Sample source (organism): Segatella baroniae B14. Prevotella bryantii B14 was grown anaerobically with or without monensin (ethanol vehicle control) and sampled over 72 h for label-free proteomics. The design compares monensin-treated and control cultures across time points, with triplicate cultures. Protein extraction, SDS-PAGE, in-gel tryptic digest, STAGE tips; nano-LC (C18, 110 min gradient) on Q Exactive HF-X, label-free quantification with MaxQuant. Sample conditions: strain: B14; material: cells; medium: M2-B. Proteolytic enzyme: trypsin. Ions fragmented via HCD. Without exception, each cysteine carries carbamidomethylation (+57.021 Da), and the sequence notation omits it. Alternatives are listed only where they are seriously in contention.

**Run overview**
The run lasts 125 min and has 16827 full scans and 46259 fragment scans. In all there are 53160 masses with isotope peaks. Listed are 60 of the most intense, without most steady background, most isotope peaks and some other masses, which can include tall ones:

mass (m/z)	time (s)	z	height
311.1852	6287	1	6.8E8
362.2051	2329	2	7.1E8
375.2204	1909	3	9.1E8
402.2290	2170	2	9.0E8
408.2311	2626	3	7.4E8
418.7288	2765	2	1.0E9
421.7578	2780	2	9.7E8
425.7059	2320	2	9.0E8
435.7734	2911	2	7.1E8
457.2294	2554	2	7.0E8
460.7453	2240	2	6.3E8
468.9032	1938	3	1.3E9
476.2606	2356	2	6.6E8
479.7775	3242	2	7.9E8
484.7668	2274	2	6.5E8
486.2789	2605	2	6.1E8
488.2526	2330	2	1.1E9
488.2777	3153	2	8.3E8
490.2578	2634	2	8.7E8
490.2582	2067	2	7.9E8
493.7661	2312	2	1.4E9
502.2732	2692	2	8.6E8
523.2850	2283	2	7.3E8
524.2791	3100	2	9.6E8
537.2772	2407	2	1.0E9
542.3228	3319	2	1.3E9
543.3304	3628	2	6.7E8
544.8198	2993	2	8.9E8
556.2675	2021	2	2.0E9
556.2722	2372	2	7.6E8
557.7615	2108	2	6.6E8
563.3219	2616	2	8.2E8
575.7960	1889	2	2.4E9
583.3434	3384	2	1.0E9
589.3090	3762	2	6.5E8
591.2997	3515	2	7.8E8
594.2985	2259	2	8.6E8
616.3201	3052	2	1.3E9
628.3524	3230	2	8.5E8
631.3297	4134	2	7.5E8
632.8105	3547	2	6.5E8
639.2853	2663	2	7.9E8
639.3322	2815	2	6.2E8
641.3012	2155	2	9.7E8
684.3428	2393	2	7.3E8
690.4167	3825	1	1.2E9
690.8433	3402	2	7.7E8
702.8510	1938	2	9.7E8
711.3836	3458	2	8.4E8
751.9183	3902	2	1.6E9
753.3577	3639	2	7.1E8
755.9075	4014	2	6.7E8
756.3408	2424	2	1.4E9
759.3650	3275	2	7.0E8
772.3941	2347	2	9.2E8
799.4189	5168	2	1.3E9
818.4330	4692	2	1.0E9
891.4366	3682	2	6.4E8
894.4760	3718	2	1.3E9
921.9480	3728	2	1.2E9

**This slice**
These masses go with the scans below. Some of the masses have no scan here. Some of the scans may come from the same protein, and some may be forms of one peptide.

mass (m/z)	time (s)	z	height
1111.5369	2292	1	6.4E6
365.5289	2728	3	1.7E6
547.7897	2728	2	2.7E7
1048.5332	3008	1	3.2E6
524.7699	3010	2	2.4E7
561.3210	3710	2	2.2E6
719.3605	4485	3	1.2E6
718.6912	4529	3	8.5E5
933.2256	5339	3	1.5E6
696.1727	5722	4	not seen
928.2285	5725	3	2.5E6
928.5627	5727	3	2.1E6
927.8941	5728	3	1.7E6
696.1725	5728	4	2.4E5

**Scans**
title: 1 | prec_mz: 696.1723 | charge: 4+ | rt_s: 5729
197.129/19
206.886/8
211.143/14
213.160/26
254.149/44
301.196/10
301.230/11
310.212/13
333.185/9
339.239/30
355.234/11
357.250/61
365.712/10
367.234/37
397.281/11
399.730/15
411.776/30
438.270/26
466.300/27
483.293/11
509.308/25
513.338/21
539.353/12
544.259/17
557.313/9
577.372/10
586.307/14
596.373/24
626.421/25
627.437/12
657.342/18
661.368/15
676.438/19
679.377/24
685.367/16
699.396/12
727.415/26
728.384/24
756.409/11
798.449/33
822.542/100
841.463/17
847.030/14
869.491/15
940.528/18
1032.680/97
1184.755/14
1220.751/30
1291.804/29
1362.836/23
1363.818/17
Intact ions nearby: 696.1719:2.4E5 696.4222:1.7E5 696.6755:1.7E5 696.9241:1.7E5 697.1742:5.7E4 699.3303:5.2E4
Sequences that fit:
#1 VIIAAAGMAAALPGVIAASTPLPVIGVPIK 0.99
Explained peaks: y3 357.250, y5 513.338, y6 626.421, y8 822.542, y8^2 411.776, y10 1032.680, y12 1220.751, y13 1291.804, y14 1362.836, b2 213.160, b4 397.281, b6 539.353, b7 596.373, b8 727.415, b9 798.449, b10 869.491, b11 940.528, y3-H2O 339.239, int. PV 197.129, int. LP 211.143, int. PGV 254.149, int. LPV 310.212, int. VIAA 355.234, int. LPGV 367.234, int. PGVIA 438.270, int. PVIGV 466.300, int. PGVIAA 509.308, int. PLPVIG 577.372

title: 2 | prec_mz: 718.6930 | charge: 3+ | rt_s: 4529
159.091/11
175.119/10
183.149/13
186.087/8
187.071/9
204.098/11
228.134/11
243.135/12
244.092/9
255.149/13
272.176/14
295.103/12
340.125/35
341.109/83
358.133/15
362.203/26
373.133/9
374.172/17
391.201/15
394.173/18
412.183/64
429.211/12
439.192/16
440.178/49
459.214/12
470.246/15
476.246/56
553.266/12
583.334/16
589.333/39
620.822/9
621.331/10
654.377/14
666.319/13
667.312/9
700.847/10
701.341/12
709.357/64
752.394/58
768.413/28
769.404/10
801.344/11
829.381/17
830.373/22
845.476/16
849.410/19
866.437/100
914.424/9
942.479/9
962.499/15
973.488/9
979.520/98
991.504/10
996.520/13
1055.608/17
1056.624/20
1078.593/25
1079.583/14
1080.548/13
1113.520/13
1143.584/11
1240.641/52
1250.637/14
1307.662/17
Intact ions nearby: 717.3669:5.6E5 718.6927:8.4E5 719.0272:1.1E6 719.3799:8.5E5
Sequences that fit:
#1 WLEDQEIPFEVNALSAHR 0.99
Explained peaks: y1 175.119, y4 470.246, y5 583.334, y6 654.377, y7 768.413, y9 996.520, y10 1143.584, y11 1240.641, y11^2 620.822, b3 429.211, b6 801.344, b7 914.424, a2 272.176, imm. W 159.091

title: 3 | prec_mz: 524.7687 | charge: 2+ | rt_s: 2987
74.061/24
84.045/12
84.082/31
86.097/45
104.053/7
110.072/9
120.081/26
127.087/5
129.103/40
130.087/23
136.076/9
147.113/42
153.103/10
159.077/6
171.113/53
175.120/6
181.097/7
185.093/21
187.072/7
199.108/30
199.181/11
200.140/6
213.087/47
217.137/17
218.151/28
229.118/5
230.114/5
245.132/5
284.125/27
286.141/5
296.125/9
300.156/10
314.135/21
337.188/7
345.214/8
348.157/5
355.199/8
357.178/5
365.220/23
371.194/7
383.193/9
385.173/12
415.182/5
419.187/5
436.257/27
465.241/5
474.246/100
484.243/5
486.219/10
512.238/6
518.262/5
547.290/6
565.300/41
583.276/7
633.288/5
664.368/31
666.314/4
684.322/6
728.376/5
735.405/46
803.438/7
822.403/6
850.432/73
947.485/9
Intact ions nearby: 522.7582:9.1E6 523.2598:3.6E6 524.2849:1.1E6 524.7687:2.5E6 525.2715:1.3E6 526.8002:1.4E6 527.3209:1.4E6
Sequences that fit:
#1 TPDAVEAFAK 0.99
Explained peaks: y1 147.113, y2 218.151, y3 365.220, y4 436.257, y5 565.300, y6 664.368, y7 735.405, y8 850.432, y9 947.485, y9^2 474.246, b2 199.108, b3 314.135, b4 385.173, b5 484.243, b7 684.322, y1-H2O 129.103, y1-NH3 130.087, y2-H2O 200.140, y5-H2O 547.290, y9-H2O^2 465.241, b2-H2O 181.097, b3-H2O 296.125, b7-H2O 666.314, a1 74.061, a2 171.113, a3 286.141, a4 357.178, int. DA-CO 159.077, int. PD-CO 185.093, int. DA 187.072, int. PD 213.087, int. VE 229.118, int. PDA 284.125, int. AVE 300.156, int. EAF 348.157, int. AVEA 371.194, int. PDAV 383.193, int. DAVE 415.182, int. PDAVE 512.238, int. PDAVEA 583.276, imm. E-H2O 84.045, imm. K-NH3 84.082, imm. F 120.081

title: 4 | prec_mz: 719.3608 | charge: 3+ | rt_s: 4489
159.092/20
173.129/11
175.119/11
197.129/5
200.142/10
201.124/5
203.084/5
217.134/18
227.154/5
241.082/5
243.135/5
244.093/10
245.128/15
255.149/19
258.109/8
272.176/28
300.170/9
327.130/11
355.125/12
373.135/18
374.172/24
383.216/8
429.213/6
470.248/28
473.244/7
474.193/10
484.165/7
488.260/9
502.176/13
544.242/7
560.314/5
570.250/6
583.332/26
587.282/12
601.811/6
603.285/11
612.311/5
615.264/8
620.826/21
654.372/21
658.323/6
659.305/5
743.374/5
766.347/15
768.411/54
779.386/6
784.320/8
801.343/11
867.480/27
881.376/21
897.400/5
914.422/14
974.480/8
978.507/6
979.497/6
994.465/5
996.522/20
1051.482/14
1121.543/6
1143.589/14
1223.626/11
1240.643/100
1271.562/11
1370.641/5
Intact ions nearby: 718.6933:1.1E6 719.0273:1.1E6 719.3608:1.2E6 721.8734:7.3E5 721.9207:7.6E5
Sequences that fit:
#1 WLEDQEIPFEVNALSAHR isolated at M+2 0.99
Explained peaks: y1 175.119, y3 383.216, y4 470.248, y5 583.332, y6 654.372, y7 768.411, y8 867.480, y9 996.522, y10 1143.589, y11 1240.643, y11^2 620.826, b2 300.170, b3 429.213, b4 544.242, b6 801.343, b7 914.422, y9-H2O 978.507, y9-NH3 979.497, y11-NH3 1223.626, y11-NH3^2 612.311, b6-NH3 784.320, b7-NH3 897.400, b8-NH3 994.465, a2 272.176, int. LS-CO 173.129, int. LS 201.124, int. PF-CO 217.134, int. LE 243.135, int. DQ 244.093, int. PF 245.128, int. QE 258.109, int. EDQ-H2O 355.125, int. EDQ 373.135, int. PFE 374.172, int. EDQE 502.176, int. PFEVN 587.282, int. PFEVNA 658.323, imm. W 159.092

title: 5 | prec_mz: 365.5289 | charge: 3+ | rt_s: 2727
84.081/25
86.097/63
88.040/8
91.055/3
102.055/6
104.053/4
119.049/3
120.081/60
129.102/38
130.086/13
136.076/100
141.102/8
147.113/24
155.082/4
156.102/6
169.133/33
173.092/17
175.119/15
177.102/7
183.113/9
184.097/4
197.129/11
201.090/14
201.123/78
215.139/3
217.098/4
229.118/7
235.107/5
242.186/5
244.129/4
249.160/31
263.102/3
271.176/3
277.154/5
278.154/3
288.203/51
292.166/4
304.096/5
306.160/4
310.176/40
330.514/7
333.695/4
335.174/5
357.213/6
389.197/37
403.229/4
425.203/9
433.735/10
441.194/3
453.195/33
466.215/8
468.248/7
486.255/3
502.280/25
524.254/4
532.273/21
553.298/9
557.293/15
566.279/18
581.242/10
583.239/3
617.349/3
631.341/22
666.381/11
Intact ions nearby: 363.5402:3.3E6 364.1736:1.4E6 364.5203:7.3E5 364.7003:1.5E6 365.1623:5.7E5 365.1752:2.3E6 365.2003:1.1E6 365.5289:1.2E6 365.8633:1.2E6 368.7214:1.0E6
Sequences that fit:
#1 DLAEIKDYK 0.99
Explained peaks: y1 147.113, y2 310.176, y3 425.203, y4 553.298, y4^2 277.154, y5 666.381, y5^2 333.695, y7^2 433.735, b2 229.118, y1-H2O 129.102, y1-NH3 130.086, y2-H2O 292.166, a1 88.040, a2 201.123, int. IKD 357.213, int. EIKD 486.255, imm. K-NH3 84.081, imm. L/I 86.097, imm. E 102.055, imm. Y 136.076

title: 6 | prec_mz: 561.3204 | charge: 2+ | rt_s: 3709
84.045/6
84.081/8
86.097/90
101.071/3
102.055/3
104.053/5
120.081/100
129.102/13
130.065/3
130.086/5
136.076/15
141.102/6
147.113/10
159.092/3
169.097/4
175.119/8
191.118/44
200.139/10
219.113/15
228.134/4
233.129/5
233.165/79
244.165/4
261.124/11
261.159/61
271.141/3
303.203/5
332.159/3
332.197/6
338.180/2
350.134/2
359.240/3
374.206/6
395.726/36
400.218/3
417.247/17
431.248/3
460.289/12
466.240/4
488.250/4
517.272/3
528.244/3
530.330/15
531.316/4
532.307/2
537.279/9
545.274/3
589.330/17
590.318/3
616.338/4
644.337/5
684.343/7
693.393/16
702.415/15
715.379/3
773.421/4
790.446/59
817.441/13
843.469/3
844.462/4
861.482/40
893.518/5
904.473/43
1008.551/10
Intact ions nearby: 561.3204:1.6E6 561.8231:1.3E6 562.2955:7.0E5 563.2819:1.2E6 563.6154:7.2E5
Sequences that fit:
#1 IFAPYINGVK 0.99
Explained peaks: y1 147.113, y3 303.203, y4 417.247, y5 530.330, y6 693.393, y7 790.446, y7^2 395.726, y8 861.482, y8^2 431.248, y9 1008.551, b2 261.159, b3 332.197, y1-H2O 129.102, y1-NH3 130.086, y4-NH3 400.218, y7-NH3 773.421, y8-NH3 844.462, a2 233.165, int. AP-CO 141.102, int. AP 169.097, int. IN-CO 200.139, int. IN 228.134, int. PY-CO 233.129, int. PY 261.124, int. NGV 271.141, int. APY 332.159, int. PYI 374.206, int. PYIN 488.250, int. PYING 545.274, int. PYINGV 644.337, imm. K-NH3 84.081, imm. L/I 86.097, imm. F 120.081, imm. Y 136.076
Further peaks fit a co-eluting peptide: AFSDLETALR/2 at m/z 561.79, with y1 175.119, b2 219.113, y3 359.240, y4 460.289, y5 589.330, y6 702.415, y7 817.441, y8 904.473

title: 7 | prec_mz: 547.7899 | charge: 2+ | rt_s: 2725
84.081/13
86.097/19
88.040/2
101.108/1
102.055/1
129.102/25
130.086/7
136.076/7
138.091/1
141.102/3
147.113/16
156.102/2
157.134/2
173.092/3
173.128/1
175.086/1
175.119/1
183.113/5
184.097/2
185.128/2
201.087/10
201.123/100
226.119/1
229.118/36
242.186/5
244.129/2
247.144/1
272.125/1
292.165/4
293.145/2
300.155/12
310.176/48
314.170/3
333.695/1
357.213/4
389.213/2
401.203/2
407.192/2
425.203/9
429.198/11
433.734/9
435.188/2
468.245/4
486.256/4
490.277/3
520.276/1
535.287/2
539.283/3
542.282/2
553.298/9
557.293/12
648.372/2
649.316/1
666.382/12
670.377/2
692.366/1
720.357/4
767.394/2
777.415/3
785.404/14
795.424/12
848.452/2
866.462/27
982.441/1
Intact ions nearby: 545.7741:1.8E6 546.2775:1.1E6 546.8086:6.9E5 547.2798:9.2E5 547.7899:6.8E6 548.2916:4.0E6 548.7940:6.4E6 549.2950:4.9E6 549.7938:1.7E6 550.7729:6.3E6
The same neutral mass as scan 5, at another charge and at about the same time. Recurring here: scan 5's b2, y1, y2, y3, y4, y5, y5^2 and y7^2.
Sequences that fit:
#1 DLAEIKDYK 0.99
Explained peaks: y1 147.113, y2 310.176, y3 425.203, y4 553.298, y5 666.382, y5^2 333.695, y6 795.424, y7 866.462, y7^2 433.734, y8^2 490.277, b2 229.118, b3 300.155, b4 429.198, b5 542.282, b6 670.377, b7 785.404, y1-H2O 129.102, y1-NH3 130.086, y2-H2O 292.165, y3-H2O 407.192, y4-H2O 535.287, y5-H2O 648.372, y6-H2O 777.415, y6-H2O^2 389.213, y7-H2O 848.452, b7-H2O 767.394, a1 88.040, a2 201.123, a4 401.203, int. LA-CO 157.134, int. AE-CO 173.092, int. LA 185.128, int. AE 201.087, int. IK 242.186, int. KD 244.129, int. LAE 314.170, int. IKD 357.213, int. EIKD 486.256, int. IKDY 520.276, imm. K-NH3 84.081, imm. L/I 86.097, imm. K 101.108, imm. E 102.055, imm. Y 136.076

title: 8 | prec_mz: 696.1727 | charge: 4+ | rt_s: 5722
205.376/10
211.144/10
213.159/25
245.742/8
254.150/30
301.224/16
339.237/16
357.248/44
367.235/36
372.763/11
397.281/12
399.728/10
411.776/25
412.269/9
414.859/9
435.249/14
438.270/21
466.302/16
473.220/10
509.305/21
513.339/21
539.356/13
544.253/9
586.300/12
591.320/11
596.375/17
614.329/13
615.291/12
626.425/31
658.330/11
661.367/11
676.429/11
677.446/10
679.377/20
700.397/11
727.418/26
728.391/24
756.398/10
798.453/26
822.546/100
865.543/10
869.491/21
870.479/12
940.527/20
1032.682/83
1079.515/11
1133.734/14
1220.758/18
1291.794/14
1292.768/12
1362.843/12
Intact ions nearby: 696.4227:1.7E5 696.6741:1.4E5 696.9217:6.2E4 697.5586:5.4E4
The same precursor as scan 1 and at about the same time. Shared peaks include scan 1's y5, y6, y8, y8^2, y10, y12, y13 and y14.
Sequences that fit:
#1 VIIAAAGMAAALPGVIAASTPLPVIGVPIK 0.99
Explained peaks: y3 357.248, y5 513.339, y6 626.425, y8 822.546, y8^2 411.776, y10 1032.682, y11 1133.734, y12 1220.758, y13 1291.794, y14 1362.843, b2 213.159, b4 397.281, b6 539.356, b7 596.375, b8 727.418, b9 798.453, b10 869.491, b11 940.527, y3-H2O 339.237, int. LP 211.144, int. PGV 254.150, int. LPGV 367.235, int. PGVIA 438.270, int. PVIGV 466.302, int. PGVIAA 509.305

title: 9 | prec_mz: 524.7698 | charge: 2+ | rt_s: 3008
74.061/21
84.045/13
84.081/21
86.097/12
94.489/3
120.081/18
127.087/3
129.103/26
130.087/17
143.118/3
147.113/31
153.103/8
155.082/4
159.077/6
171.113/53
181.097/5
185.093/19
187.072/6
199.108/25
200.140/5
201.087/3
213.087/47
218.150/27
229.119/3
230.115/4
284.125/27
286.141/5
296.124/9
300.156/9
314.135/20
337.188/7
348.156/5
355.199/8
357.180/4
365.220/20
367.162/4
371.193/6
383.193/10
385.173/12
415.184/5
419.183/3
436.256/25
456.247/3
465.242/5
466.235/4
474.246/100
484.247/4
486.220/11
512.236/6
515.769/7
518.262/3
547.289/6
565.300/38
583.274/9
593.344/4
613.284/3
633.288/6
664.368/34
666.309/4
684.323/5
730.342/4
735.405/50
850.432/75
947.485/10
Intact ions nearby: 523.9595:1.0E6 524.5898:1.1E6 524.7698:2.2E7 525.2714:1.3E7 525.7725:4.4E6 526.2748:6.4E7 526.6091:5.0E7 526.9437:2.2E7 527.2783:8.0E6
The same precursor as scan 3 and at about the same time. Recurring here: that scan's y3, y4, y5, y6, y7, y8, y9 and y9^2.
Sequences that fit:
#1 TPDAVEAFAK 0.99
Explained peaks: y1 147.113, y2 218.150, y3 365.220, y4 436.256, y5 565.300, y6 664.368, y7 735.405, y8 850.432, y9 947.485, y9^2 474.246, b2 199.108, b3 314.135, b4 385.173, b6 613.284, b7 684.323, y1-H2O 129.103, y1-NH3 130.087, y2-H2O 200.140, y5-H2O 547.289, y9-H2O^2 465.242, b2-H2O 181.097, b3-H2O 296.124, b4-H2O 367.162, b5-H2O 466.235, b7-H2O 666.309, a1 74.061, a2 171.113, a3 286.141, a4 357.180, parent-H2O^2 515.769, int. DA-CO 159.077, int. PD-CO 185.093, int. DA 187.072, int. EA 201.087, int. PD 213.087, int. VE 229.119, int. PDA 284.125, int. AVE 300.156, int. EAF 348.156, int. AVEA 371.193, int. PDAV 383.193, int. DAVE 415.184, int. PDAVE 512.236, int. PDAVEA 583.274, imm. E-H2O 84.045, imm. K-NH3 84.081, imm. F 120.081

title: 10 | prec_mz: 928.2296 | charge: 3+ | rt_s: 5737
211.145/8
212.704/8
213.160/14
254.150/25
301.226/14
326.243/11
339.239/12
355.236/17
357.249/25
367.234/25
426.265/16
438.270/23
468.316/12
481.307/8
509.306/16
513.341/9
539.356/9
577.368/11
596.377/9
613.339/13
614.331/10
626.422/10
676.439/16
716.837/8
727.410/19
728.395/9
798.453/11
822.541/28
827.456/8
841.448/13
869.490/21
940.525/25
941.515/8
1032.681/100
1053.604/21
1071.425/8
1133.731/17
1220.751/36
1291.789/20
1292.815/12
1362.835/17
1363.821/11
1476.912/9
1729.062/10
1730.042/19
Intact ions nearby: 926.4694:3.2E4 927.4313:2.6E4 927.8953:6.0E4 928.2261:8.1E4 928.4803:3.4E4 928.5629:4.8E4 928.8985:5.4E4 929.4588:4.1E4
Sequences that fit:
#1 VIIAAAGMAAALPGVIAASTPLPVIGVPIK isolated at M+1 0.99
Explained peaks: y3 357.249, y5 513.341, y6 626.422, y8 822.541, y10 1032.681, y11 1133.731, y12 1220.751, y13 1291.789, y14 1362.835, y18 1729.062, b2 213.160, b3 326.243, b5 468.316, b6 539.356, b7 596.377, b8 727.410, b9 798.453, b10 869.490, b11 940.525, b12 1053.604, y3-H2O 339.239, int. LP 211.145, int. PGV 254.150, int. VIAA 355.236, int. LPGV 367.234, int. PGVIA 438.270, int. PGVIAA 509.306, int. PLPVIG 577.368

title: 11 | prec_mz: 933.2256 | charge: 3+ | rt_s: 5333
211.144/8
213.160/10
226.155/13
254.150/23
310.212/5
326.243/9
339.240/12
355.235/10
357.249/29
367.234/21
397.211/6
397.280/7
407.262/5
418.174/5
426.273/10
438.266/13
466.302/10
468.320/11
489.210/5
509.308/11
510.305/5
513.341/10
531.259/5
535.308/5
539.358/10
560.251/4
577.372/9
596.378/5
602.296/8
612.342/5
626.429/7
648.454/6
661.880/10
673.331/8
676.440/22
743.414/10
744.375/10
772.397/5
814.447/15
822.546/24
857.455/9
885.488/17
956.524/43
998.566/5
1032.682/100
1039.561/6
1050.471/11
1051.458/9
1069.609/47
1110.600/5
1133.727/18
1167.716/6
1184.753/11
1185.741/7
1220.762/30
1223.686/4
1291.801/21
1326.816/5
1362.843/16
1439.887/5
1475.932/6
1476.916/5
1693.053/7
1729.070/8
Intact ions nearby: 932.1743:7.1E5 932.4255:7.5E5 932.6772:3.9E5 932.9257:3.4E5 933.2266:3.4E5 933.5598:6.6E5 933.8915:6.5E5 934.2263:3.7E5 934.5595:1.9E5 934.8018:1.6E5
Compared with scan 8, this peptide measures about 15.99 Da heavier. The peaks in common include scan 8's y5, y6, y8, y10, y11, y12, y13 and y14. Shifted by that mass: that scan's b8 to 743.414, b9 to 814.447, b10 to 885.488, b11 to 956.524.
Sequences that fit:
#1 VIIAAAGM[+15.9949]AAALPGVIAASTPLPVIGVPIK 0.99
Explained peaks: y3 357.249, y5 513.341, y6 626.429, y8 822.546, y10 1032.682, y11 1133.727, y12 1220.762, y13 1291.801, y14 1362.843, y15 1475.932, y18 1729.070, b2 213.160, b3 326.243, b4 397.280, b5 468.320, b6 539.358, b7 596.378, b8 743.414, b9 814.447, b10 885.488, b11 956.524, b12 1069.609, b14 1223.686, y3-H2O 339.240, int. LP 211.144, int. PGV 254.150, int. LPV 310.212, int. VIAA 355.235, int. LPGV 367.234, int. PVIGV 466.302, int. PGVIAA 509.308, int. PLPVIG 577.372

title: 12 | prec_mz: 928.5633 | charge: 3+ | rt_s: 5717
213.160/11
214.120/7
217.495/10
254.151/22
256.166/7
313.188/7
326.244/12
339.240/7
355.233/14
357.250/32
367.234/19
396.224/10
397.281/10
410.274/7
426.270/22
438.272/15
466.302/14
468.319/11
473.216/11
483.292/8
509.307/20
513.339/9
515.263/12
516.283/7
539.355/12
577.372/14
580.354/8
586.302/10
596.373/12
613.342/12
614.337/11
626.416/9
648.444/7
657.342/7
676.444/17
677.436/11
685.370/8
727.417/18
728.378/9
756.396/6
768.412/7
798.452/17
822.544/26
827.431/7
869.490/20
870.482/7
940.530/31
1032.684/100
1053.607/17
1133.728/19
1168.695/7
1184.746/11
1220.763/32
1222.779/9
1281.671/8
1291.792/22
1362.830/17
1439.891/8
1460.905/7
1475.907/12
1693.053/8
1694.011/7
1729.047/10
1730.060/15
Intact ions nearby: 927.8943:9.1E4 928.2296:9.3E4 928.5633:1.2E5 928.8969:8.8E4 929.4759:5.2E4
Sequences that fit:
#1 VIIAAAGMAAALPGVIAASTPLPVIGVPIK isolated at M+2 0.99
Explained peaks: y3 357.250, y5 513.339, y6 626.416, y8 822.544, y10 1032.684, y11 1133.728, y12 1220.763, y13 1291.792, y14 1362.830, y15 1475.907, y18 1729.047, b2 213.160, b3 326.244, b4 397.281, b5 468.319, b6 539.355, b7 596.373, b8 727.417, b9 798.452, b10 869.490, b11 940.530, b12 1053.607, y3-H2O 339.240, int. AAA 214.120, int. PGV 254.151, int. IAA 256.166, int. VIAA 355.233, int. LPGV 367.234, int. PGVIA 438.272, int. PVIGV 466.302, int. PGVIAA 509.307, int. PLPVIG 577.372, y18 isotope 1730.060

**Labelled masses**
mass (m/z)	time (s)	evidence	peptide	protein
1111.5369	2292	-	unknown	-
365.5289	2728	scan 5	DLAEIKDYK	purE
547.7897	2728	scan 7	DLAEIKDYK	purE
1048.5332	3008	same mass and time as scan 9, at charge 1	TPDAVEAFAK	purE
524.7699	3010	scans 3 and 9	TPDAVEAFAK	purE
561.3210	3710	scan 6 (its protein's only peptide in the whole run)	IFAPYINGVK	Histidine kinase (D8DTW5) (rests on one peptide)
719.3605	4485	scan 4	WLEDQEIPFEVNALSAHR isolated at M+2	purE
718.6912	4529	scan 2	WLEDQEIPFEVNALSAHR	purE
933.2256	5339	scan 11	VIIAAAGM[+15.9949]AAALPGVIAASTPLPVIGVPIK	purE
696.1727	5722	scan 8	VIIAAAGMAAALPGVIAASTPLPVIGVPIK	purE
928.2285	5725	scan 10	VIIAAAGMAAALPGVIAASTPLPVIGVPIK isolated at M+1	purE
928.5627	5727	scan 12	VIIAAAGMAAALPGVIAASTPLPVIGVPIK isolated at M+2	purE
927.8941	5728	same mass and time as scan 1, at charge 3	VIIAAAGMAAALPGVIAASTPLPVIGVPIK	purE
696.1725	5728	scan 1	VIIAAAGMAAALPGVIAASTPLPVIGVPIK	purE

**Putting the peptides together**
- Scans 1, 2, 3, 4, 5, 7, 8, 9, 10, 11 and 12: 4 peptides of N5-carboxyaminoimidazole ribonucleotide mutase (purE, D8DXG5, Segatella baroniae). These scans cover residues 24-51, 60-89 and 157-165 of its 169 residues.